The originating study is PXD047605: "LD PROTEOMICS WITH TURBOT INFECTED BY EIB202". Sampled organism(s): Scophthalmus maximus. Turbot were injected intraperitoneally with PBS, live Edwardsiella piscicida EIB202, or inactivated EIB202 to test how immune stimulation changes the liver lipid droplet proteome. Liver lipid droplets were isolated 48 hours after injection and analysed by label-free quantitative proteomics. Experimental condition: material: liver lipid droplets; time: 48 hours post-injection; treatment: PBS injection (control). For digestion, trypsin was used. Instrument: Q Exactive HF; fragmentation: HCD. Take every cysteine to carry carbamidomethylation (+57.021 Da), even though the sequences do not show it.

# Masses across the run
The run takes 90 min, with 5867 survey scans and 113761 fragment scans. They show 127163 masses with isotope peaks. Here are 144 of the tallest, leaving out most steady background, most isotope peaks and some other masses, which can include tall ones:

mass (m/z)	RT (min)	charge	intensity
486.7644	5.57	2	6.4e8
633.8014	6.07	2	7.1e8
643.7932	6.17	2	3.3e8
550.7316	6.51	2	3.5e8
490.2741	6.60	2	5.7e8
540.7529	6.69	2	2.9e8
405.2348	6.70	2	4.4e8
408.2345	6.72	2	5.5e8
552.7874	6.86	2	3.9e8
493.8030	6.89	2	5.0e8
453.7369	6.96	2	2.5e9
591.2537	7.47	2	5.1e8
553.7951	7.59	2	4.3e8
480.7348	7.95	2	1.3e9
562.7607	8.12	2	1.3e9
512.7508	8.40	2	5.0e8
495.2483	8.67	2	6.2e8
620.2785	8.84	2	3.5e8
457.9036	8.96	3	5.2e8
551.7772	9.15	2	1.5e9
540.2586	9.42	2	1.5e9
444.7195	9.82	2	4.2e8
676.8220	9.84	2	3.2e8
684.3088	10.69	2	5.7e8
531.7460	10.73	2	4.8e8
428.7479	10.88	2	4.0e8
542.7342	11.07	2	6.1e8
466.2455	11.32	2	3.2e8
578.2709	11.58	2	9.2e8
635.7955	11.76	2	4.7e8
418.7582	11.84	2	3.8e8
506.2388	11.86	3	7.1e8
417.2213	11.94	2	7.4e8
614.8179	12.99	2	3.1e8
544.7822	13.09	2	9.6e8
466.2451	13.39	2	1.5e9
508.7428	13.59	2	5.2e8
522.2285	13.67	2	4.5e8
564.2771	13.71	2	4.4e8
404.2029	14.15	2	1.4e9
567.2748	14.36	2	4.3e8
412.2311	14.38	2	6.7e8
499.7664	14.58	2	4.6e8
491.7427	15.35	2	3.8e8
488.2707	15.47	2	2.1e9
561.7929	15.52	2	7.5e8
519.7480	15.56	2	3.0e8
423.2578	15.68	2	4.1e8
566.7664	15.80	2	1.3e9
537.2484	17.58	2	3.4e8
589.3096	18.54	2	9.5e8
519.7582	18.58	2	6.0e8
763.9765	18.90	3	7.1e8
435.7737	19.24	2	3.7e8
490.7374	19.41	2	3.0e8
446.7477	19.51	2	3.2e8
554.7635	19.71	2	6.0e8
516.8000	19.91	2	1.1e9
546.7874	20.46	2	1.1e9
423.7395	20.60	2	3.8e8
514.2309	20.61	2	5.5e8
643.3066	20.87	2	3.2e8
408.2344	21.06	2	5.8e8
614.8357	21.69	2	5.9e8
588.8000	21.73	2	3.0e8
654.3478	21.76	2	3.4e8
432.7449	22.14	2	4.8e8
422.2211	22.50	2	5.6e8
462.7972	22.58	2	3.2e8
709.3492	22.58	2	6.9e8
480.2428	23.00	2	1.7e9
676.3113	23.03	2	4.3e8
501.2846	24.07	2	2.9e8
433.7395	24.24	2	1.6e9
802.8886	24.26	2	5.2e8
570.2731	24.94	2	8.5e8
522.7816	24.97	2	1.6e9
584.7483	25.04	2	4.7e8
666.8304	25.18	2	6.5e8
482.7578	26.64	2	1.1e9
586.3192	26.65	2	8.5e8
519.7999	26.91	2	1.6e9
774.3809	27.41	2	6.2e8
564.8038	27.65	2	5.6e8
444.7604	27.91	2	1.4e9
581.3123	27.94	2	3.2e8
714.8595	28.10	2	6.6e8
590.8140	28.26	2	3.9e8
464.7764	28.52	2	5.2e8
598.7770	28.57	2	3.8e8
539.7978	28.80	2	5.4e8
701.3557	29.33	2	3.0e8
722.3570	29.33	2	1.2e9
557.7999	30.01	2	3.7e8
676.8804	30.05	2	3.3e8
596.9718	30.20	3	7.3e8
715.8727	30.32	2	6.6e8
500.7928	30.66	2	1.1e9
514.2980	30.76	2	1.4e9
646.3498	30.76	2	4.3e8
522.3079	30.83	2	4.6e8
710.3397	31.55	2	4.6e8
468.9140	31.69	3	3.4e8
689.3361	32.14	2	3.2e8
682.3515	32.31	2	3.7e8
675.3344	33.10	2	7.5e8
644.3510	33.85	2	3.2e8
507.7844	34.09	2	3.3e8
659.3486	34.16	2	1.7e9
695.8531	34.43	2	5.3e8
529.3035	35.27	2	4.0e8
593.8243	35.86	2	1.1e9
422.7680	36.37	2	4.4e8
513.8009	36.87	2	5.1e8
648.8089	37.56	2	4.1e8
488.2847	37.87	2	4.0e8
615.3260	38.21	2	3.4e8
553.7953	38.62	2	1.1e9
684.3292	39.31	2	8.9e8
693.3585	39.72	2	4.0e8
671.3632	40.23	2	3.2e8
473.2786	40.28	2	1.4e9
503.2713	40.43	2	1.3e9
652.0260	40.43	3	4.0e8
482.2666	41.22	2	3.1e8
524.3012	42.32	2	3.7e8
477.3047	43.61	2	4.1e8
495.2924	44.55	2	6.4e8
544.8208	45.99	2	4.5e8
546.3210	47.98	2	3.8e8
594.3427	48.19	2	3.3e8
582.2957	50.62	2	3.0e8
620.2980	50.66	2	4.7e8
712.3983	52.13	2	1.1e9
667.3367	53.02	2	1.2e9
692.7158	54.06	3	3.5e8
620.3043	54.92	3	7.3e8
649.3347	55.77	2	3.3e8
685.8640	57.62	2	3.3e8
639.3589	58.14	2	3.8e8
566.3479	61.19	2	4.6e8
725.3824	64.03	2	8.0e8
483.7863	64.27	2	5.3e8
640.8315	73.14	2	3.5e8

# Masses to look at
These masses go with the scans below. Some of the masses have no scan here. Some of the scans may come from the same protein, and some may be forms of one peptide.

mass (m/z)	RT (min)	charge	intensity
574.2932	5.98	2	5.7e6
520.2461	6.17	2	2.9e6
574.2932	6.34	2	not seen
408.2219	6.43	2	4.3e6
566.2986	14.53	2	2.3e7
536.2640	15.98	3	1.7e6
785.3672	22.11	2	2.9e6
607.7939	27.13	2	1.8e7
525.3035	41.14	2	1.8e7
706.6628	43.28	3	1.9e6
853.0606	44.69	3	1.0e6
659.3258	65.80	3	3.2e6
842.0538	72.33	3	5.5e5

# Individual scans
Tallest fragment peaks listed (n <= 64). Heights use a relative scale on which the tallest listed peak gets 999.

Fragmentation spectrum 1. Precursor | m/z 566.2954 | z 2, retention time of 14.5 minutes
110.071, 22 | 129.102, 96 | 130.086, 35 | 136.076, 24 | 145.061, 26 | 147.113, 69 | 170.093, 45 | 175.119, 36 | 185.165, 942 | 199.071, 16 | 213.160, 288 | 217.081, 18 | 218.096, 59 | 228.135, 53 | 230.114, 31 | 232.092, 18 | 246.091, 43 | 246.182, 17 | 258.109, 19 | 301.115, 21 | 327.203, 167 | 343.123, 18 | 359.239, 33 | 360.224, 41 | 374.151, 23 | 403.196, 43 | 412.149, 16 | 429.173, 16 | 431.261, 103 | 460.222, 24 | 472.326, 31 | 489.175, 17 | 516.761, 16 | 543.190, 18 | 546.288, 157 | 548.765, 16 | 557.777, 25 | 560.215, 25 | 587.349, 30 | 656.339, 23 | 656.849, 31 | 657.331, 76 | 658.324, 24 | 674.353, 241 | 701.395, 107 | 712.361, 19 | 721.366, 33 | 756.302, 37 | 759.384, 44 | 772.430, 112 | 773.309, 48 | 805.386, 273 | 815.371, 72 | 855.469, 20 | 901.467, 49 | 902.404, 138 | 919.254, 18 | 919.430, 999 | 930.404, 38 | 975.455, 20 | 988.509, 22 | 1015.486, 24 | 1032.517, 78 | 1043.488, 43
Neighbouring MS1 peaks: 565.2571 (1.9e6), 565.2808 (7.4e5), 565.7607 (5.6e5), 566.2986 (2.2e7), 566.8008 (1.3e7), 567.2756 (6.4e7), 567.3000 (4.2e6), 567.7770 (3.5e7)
Identified fragments: y8 = 919.430 | a2 = 185.165 | b2 = 213.160 | y7 = 805.386 | y6 = 674.353 | b3 = 327.203 | y5 = 546.288 | y8-17 = 902.404 | y4 = 431.261 | y1-18 = 129.102 | y9 = 1032.517 | y1 = 147.113 | int. NM-28 = 218.096 | int. IN = 228.135 | y7(2+) = 403.196 | int. NM = 246.091 | y3 = 360.224 | y1-17 = 130.086 | precursor-17(2+) = 557.777 | y8(2+) = 460.222 | y9-17 = 1015.486 | int. NMQ = 374.151 | y6-18 = 656.339 | int. DAN = 301.115 | int. NMQD = 489.175 | y2 = 246.182 | y9(2+) = 516.761 | int. QDAN = 429.173
Match: VINMQDANVK - 99%

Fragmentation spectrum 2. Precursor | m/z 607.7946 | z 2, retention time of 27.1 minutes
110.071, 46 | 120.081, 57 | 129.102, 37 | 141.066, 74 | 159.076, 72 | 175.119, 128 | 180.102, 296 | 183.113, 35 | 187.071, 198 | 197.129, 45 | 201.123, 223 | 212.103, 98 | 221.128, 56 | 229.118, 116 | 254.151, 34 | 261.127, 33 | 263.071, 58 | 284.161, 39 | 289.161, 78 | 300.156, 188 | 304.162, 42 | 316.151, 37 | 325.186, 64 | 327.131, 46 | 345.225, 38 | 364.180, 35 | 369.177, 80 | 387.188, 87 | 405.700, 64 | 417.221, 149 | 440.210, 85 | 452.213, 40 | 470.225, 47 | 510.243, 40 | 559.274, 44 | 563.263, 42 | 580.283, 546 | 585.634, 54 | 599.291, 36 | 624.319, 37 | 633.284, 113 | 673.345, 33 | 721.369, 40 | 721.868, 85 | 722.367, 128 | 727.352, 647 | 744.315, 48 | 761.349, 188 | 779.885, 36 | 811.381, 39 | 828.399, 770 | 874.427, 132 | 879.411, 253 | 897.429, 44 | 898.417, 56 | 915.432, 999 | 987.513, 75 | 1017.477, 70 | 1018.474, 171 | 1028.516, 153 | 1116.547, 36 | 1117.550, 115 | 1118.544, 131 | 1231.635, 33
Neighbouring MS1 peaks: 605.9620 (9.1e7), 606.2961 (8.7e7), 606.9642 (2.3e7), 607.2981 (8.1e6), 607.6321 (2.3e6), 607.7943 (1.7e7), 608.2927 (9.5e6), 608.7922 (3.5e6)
Identified fragments: y7 = 915.432 | y6 = 828.399 | y5 = 727.352 | y4 = 580.283 | int. LS = 201.123 | b2 = 187.071 | b3 = 300.156 | y8 = 1028.516 | y3 = 417.221 | y1 = 175.119 | int. DL = 229.118 | b4 = 387.188 | b4-18 = 369.177 | y2 = 289.161 | a2 = 159.076 | y6-18(2+) = 405.700 | imm F = 120.081 | b5-18 = 470.225 | y7-18 = 897.429 | y4-17 = 563.263 | y6-17 = 811.381 | int. DLS = 316.151 | y5(2+) = 364.180 | int. LS-18 = 183.113
Match: ADLSTFYQNR - 99%

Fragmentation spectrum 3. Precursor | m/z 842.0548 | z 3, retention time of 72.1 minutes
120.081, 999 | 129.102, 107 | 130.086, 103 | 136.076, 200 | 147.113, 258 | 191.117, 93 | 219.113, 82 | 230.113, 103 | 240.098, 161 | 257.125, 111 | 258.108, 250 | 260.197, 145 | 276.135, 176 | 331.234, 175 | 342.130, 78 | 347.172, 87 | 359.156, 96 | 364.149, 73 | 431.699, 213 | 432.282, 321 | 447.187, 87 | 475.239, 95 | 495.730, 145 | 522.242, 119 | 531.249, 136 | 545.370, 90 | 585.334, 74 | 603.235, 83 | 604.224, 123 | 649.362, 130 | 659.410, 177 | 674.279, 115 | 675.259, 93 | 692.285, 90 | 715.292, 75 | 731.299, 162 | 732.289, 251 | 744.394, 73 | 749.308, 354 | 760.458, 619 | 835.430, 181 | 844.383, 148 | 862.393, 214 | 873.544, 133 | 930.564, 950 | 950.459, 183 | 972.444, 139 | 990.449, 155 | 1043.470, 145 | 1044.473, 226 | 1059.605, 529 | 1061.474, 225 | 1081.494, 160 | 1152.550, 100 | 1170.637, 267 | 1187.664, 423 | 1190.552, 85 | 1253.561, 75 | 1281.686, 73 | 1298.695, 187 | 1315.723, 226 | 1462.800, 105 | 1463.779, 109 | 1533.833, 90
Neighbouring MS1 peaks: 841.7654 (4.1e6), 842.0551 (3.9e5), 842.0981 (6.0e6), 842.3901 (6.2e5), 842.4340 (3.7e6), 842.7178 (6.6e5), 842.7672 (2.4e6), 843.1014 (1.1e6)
Identified fragments: imm F = 120.081 | b7 = 732.289 | imm Y = 136.076 | y8 = 950.459 | y7 = 835.430 | y9 = 1081.494 | y10 = 1152.550 | b4 = 447.187 | y11 = 1253.561
Match: (pyro)-QAYTGNNPSQVQTAMDGFEDVIR - 90%

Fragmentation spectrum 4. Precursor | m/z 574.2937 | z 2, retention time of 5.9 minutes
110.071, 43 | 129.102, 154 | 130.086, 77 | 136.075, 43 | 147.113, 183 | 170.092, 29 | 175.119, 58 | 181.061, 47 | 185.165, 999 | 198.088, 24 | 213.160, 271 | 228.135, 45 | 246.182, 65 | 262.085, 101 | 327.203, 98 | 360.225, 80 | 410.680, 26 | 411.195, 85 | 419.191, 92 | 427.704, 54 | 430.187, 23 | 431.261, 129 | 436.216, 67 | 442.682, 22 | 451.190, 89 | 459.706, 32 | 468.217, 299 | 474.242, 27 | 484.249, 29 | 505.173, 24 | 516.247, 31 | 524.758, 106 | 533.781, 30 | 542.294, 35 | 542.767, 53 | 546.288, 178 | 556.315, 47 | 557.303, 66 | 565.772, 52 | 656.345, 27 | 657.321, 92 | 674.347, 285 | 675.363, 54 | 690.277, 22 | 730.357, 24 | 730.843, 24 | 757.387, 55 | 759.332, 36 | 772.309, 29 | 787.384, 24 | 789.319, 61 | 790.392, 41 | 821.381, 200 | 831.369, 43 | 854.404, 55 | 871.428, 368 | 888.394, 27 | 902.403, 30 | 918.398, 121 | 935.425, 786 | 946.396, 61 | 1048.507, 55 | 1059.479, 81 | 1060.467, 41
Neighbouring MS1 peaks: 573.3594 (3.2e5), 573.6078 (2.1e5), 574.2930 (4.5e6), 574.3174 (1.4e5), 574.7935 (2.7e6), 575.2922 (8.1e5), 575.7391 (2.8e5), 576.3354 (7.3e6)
Compared with scan 1, the neutral mass is about 16.00 Da heavier. The peaks in common include that scan's b2, b3, y1, y2, y3, y4, y5 and y6. Moved by the same mass, divided by the ion's charge: that scan's y7 to 821.381, y7(2+) to 411.195, y8 to 935.425, y8(2+) to 468.217, y9 to 1048.507.
Identified fragments: a2 = 185.165 | y8 = 935.425 | y8-64 = 871.428 | y8(2+) = 468.217 | y6 = 674.347 | b2 = 213.160 | y7 = 821.381 | y1 = 147.113 | y5 = 546.288 | y1-18 = 129.102 | y4 = 431.261 | y8-17 = 918.398 | y9(2+) = 524.758 | int. NM(ox) = 262.085 | b3 = 327.203 | y6-17 = 657.321 | y7(2+) = 411.195 | y3 = 360.225 | y1-17 = 130.086 | y8-64(2+) = 436.216 | y2 = 246.182 | y9 = 1048.507 | y7-64 = 757.387 | int. IN = 228.135 | precursor-64(2+) = 542.294 | y8-17(2+) = 459.706 | y9-17(2+) = 516.247 | b8 = 902.403 | b4 = 474.242 | int. NM(ox)QD = 505.173
Match: VINM(ox)QDANVK - 99%

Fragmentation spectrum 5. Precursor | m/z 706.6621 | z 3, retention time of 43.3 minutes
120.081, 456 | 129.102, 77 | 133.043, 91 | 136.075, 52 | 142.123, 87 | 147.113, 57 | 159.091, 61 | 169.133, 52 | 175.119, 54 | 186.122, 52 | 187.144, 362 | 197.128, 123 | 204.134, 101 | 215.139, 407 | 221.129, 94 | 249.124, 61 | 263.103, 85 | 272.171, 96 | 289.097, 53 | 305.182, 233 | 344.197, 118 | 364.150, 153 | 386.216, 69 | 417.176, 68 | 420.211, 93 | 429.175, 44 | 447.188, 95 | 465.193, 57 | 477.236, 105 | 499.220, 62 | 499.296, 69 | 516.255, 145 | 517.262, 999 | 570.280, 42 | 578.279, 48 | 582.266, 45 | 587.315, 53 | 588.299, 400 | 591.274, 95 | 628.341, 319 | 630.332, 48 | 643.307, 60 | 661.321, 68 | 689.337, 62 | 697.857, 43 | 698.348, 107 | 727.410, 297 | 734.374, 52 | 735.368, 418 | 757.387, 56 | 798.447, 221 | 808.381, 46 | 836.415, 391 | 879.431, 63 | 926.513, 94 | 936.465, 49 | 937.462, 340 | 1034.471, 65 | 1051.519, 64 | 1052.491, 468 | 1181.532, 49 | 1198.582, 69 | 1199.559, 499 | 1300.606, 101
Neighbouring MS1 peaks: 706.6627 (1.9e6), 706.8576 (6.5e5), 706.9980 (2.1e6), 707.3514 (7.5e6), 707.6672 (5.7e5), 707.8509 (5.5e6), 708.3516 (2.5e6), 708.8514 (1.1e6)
Identified fragments: y5 = 628.341 | y6 = 727.410 | y7 = 798.447 | y2 = 272.171 | y8 = 926.513 | imm C(cam) = 133.043 | y3 = 386.216 | y4 = 499.296 | b3 = 417.176 | imm W = 159.091 | b6 = 757.387 | y1 = 175.119
Match: WTEVIQDCCQAVELNPR - 99%

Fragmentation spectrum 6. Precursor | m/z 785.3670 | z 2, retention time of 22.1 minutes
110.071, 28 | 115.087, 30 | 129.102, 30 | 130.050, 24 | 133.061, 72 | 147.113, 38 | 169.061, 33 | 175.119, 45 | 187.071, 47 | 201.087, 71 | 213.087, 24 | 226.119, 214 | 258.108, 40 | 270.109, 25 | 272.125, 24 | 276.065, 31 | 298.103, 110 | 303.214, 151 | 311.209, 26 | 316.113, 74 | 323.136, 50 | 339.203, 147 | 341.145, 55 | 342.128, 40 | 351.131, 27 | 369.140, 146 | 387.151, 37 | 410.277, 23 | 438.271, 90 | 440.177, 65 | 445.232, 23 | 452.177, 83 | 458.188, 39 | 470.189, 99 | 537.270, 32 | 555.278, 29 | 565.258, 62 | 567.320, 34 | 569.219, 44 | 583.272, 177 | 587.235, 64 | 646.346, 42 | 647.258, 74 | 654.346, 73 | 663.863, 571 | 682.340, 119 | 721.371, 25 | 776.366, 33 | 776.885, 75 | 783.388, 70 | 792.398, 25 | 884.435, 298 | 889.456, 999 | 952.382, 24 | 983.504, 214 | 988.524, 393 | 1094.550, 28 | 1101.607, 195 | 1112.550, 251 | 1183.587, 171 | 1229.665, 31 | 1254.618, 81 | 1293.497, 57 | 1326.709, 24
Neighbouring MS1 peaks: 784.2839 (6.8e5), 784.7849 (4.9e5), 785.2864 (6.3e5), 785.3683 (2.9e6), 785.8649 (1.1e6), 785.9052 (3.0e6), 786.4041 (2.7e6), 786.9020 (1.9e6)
Identified fragments: y8 = 884.435 | y10 = 1112.550 | y9 = 983.504 | y11 = 1183.587 | b4-18 = 369.140 | b3-18 = 298.103 | y12 = 1254.618 | b3 = 316.113 | y6 = 654.346 | y7 = 783.388 | b5-18 = 440.177 | b6 = 587.235 | b2 = 187.071 | b6-18 = 569.219 | int. GEA = 258.108 | b5 = 458.188 | y1 = 147.113 | b4 = 387.151 | precursor-18(2+) = 776.366 | b2-18 = 169.061 | y1-18 = 129.102 | int. EAA = 272.125
Match: EGEAAEVTESSGYLK - 99%
Likely co-fragmented peptide: EDPQIVPCTIDKR, charge 2, m/z 785.90; its peaks: y1 = 175.119 | y2 = 303.214 | b3 = 342.128 | b4 = 470.189 | b5 = 583.272 | b6 = 682.340 | y6 = 792.398 | y7 = 889.456 | y8 = 988.524 | y9 = 1101.607 | y10 = 1229.665

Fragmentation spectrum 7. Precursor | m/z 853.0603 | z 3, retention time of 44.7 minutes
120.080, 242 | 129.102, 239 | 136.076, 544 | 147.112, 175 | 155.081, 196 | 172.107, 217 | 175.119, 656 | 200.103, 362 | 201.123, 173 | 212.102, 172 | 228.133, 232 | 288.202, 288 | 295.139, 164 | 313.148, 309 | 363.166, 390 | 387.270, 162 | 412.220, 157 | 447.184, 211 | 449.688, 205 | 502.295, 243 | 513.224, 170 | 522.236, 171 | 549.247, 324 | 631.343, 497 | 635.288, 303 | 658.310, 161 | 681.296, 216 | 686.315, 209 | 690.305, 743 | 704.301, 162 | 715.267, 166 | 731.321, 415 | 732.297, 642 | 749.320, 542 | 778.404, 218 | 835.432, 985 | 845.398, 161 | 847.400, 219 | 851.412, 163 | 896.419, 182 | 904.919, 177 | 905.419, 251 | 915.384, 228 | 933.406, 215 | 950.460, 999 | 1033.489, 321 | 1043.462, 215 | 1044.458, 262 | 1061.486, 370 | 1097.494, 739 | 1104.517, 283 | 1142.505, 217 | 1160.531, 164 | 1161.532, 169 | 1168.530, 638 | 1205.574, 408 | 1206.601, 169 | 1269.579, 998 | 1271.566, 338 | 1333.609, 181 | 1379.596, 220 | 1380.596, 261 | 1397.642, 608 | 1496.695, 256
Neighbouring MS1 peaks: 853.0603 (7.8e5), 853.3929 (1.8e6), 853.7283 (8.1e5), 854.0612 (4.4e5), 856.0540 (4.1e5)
Identified fragments: y8 = 950.460 | y11 = 1269.579 | y7 = 835.432 | y9 = 1097.494 | y1 = 175.119 | b7-17 = 732.297 | y10 = 1168.530 | y12 = 1397.642 | imm Y = 136.076 | b7 = 749.320 | y5 = 631.343 | b7-18 = 731.321 | y11-64 = 1205.574 | b3 = 363.166 | b2 = 200.103 | b12-17 = 1271.566 | y9(2+) = 549.247 | y9-64 = 1033.489 | int. PSQ = 313.148 | y2 = 288.202 | b10-18+i = 1044.458 | y12-17 = 1380.596 | y13 = 1496.695 | y16(2+)+i = 905.419 | y4 = 502.295 | imm F = 120.080 | int. QV = 228.133 | b9-18 = 915.384 | y6 = 778.404 | a2 = 172.107 | b9 = 933.406 | b10-18 = 1043.462 | b4-17 = 447.184 | y16-17(2+) = 896.419 | y16(2+) = 904.919 | int. NP = 212.102 | b11+i = 1161.532 | b11 = 1160.531 | int. PSQ-18 = 295.139 | y3 = 387.270 | int. PSQV = 412.220
Match: QAYTGNNPSQVQTAM(ox)DGFEDVIR - 99%

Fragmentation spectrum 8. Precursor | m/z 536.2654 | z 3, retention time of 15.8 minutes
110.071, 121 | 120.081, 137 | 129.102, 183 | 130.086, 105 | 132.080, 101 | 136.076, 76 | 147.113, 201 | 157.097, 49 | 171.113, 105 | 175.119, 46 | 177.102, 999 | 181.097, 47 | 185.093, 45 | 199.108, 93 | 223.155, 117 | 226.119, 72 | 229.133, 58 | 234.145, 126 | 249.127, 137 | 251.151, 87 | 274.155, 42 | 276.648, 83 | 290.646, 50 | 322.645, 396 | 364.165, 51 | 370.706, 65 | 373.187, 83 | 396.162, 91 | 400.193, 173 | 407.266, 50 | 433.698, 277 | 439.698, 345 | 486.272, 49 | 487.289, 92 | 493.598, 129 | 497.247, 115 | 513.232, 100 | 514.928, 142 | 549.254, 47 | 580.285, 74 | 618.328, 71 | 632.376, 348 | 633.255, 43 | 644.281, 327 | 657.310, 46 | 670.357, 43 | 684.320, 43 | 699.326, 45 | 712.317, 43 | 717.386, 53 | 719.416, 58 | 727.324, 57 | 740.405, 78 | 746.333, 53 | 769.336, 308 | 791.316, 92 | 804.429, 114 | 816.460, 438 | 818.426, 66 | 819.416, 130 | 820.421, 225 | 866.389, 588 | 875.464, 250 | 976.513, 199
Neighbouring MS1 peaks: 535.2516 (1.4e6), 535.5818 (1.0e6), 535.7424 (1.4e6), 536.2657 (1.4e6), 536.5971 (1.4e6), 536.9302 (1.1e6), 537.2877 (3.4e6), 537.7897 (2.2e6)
Identified fragments: y7 = 816.460 | b5(2+) = 322.645 | y5 = 632.376 | b5 = 644.281 | y1 = 147.113 | y1-18 = 129.102 | b3 = 400.193 | precursor-64(3+) = 514.928 | imm F = 120.081 | b4(2+) = 249.127 | b4 = 497.247 | y1-17 = 130.086 | b6 = 791.316 | b6(2+) = 396.162 | int. PQF = 373.187 | b5-64 = 580.285 | y3 = 407.266 | int. PQFI = 486.272 | int. PSPQFI = 670.357
Match: NREPM(ox)M(ox)PSPQFIK - 90%

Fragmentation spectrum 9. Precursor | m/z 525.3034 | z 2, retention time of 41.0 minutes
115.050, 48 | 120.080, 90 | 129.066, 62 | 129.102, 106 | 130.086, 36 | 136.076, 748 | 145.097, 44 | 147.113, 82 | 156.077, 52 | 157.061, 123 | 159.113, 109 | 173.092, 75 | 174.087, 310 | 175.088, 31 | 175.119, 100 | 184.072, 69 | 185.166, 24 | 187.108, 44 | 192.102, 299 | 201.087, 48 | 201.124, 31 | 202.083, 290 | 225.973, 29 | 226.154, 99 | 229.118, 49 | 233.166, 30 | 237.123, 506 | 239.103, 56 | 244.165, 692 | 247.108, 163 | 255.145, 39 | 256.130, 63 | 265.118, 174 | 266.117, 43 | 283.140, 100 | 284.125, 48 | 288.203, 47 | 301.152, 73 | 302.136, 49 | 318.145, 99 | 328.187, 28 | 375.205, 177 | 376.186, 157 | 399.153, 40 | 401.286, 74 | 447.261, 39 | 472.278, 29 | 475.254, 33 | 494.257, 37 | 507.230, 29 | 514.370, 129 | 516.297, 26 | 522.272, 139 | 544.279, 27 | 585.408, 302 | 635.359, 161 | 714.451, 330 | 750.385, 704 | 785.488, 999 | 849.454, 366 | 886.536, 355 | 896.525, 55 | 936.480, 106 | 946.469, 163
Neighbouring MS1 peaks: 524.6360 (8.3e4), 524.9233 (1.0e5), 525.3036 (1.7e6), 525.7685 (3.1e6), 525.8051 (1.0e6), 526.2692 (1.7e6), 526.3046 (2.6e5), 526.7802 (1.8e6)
Identified fragments: y7 = 785.488 | imm Y = 136.076 | a2 = 237.123 | y8 = 886.536 | y6 = 714.451 | y5 = 585.408 | b2 = 265.118 | b2-18 = 247.108 | y4 = 514.370 | y1 = 175.119 | b3-18 = 318.145 | int. TA = 173.092 | y3 = 401.286 | int. TAE = 302.136 | int. TAE-18 = 284.125 | int. AE = 201.087 | y2 = 288.203 | int. TA-28 = 145.097 | precursor-18(2+) = 516.297
Match: YTAEALLLR - 99%
Likely co-fragmented peptide: NSVDLFMPK, charge 2, m/z 525.77; its peaks: y1 = 147.113 | b2 = 202.083 | y2 = 244.165 | b3 = 301.152 | y3 = 375.205 | y4 = 522.272 | y5 = 635.359 | y6 = 750.385 | y7 = 849.454 | y8 = 936.480

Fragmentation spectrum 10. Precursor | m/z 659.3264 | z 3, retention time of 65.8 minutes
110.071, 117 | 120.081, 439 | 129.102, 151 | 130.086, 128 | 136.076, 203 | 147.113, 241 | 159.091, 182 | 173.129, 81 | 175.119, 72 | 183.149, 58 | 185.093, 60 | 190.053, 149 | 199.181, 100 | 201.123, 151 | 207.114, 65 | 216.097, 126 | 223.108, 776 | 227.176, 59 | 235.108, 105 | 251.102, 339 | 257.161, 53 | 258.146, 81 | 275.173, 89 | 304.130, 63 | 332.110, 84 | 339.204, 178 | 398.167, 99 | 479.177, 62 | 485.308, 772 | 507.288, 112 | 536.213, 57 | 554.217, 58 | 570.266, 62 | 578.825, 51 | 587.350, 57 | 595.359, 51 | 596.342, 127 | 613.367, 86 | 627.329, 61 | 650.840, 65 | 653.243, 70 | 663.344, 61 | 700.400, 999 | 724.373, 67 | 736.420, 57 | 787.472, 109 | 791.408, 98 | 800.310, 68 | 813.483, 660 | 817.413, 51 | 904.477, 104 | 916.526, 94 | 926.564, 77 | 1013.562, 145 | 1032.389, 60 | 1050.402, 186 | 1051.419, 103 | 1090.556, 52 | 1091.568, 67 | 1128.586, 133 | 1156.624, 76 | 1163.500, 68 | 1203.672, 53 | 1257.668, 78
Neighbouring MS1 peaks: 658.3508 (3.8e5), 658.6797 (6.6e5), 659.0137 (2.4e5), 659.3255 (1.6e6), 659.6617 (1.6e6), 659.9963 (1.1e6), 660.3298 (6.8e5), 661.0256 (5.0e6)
Identified fragments: y6 = 700.400 | a2 = 223.108 | y4 = 485.308 | y7 = 813.483 | imm F = 120.081 | b2 = 251.102 | y1 = 147.113 | imm Y = 136.076 | b9 = 1050.402 | int. QPL = 339.204 | int. IS = 201.123 | y1-18 = 129.102 | y1-17 = 130.086 | y5-17 = 596.342 | int. SQ = 216.097 | int. FS = 235.108 | int. II-28 = 199.181 | b3 = 398.167 | y2 = 275.173 | y5 = 613.367 | int. TDD = 332.110 | y2-17 = 258.146 | int. IS-28 = 173.129 | y11 = 1257.668 | y8 = 926.564 | y10 = 1156.624 | b10 = 1163.500 | int. FS-28 = 207.114 | int. FTDD = 479.177 | b9-18 = 1032.389 | int. II = 227.176 | b5-18 = 554.217 | y2-18 = 257.161
Match: SYFSSFTDDIISQPLQK - 99%

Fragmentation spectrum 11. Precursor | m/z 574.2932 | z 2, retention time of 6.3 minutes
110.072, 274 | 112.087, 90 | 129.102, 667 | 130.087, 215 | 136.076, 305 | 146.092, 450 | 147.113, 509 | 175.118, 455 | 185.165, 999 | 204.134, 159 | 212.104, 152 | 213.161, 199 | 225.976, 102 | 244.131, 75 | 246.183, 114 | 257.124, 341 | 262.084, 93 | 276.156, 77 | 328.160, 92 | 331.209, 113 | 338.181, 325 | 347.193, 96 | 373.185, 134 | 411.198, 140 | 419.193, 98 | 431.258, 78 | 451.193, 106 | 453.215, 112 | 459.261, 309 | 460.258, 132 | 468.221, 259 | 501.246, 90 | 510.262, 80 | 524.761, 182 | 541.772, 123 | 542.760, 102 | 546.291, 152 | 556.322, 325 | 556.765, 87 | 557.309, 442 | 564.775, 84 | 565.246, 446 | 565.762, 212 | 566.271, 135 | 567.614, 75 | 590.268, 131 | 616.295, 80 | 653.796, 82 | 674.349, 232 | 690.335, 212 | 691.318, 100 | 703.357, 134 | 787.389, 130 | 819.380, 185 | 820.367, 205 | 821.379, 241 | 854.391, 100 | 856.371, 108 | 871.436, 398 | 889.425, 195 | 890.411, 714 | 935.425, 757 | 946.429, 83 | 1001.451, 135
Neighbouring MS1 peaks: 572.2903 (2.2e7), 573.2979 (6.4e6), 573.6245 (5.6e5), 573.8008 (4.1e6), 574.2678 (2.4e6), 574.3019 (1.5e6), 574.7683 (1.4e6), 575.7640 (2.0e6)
Same precursor as scan 4 and at about the same time. The peaks in common include that scan's y4, y5, y6, y7, y7(2+), y8, y8(2+) and y9(2+).
Identified fragments: a2 = 185.165 | y8 = 935.425 | y1-18 = 129.102 | y1 = 147.113 | y8-64 = 871.436 | y8(2+) = 468.221 | y7 = 821.379 | y6 = 674.349 | y1-17 = 130.087 | b2 = 213.161 | y9(2+) = 524.761 | y5 = 546.291 | y7(2+) = 411.198 | y2 = 246.183 | y4 = 431.258
Match: VINM(ox)QDANVK - 99%

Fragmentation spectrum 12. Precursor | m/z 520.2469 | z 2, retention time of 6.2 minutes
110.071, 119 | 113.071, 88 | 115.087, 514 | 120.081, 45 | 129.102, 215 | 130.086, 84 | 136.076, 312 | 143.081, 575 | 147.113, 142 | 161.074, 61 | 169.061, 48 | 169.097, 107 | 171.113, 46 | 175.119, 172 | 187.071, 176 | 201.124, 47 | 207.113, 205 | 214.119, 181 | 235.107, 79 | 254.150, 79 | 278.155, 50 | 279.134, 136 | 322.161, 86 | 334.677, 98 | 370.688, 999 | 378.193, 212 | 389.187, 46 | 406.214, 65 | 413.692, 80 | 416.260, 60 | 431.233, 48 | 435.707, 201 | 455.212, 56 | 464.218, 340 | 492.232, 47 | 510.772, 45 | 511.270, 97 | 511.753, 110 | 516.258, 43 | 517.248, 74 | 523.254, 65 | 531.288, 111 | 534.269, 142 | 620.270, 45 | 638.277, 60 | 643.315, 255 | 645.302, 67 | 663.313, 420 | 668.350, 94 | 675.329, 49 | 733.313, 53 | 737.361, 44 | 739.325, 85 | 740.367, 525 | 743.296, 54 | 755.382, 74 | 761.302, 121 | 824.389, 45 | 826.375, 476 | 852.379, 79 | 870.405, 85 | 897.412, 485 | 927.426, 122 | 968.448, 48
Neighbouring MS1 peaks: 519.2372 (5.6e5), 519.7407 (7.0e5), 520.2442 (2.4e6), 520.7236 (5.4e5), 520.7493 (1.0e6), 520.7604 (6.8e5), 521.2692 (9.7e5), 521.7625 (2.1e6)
Identified fragments: b2 = 143.081 | a2 = 115.087 | y7 = 897.412 | y6 = 826.375 | y5 = 663.313 | imm Y = 136.076 | y1-18 = 129.102 | b3 = 214.119 | y1 = 147.113 | y4 = 534.269 | y1-17 = 130.086 | y6(2+) = 413.692 | y4-17 = 517.248 | y5-18 = 645.302 | y3 = 406.214 | y2 = 278.155 | y8 = 968.448 | y3-17 = 389.187 | y4-18 = 516.258
Match: AAAYEQQMK - 99%

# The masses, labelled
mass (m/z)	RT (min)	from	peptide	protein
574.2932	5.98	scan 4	VINM(ox)QDANVK	Mitochondrial import receptor subunit TOM70 (A0A2U9C938)
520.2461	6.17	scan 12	AAAYEQQMK	Mitochondrial import receptor subunit TOM70 (A0A2U9C938)
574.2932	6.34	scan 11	VINM(ox)QDANVK	Mitochondrial import receptor subunit TOM70 (A0A2U9C938)
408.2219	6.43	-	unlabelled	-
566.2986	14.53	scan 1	VINMQDANVK	Mitochondrial import receptor subunit TOM70 (A0A2U9C938)
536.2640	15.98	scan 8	NREPM(ox)M(ox)PSPQFIK	Mitochondrial import receptor subunit TOM70 (A0A2U9C938)
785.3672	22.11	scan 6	EGEAAEVTESSGYLK	Mitochondrial import receptor subunit TOM70 (A0A2U9C938)
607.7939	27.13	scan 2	ADLSTFYQNR	Mitochondrial import receptor subunit TOM70 (A0A2U9C938)
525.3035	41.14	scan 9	YTAEALLLR	Mitochondrial import receptor subunit TOM70 (A0A2U9C938)
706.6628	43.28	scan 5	WTEVIQDCCQAVELNPR	Mitochondrial import receptor subunit TOM70 (A0A2U9C938)
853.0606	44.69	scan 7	QAYTGNNPSQVQTAM(ox)DGFEDVIR	Mitochondrial import receptor subunit TOM70 (A0A2U9C938)
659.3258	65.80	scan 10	SYFSSFTDDIISQPLQK	Mitochondrial import receptor subunit TOM70 (A0A2U9C938)
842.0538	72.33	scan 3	(pyro)-QAYTGNNPSQVQTAMDGFEDVIR	Mitochondrial import receptor subunit TOM70 (A0A2U9C938)

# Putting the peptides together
- Scans 1, 2, 3, 4, 5, 6, 7, 8, 9, 10, 11 and 12: 9 peptides of Mitochondrial import receptor subunit TOM70 (SMAX5B_007839, A0A2U9C938). These scans cover residues 120-155, 216-245, 256-270, 297-305, 325-334 and 418-440 of its 578 residues.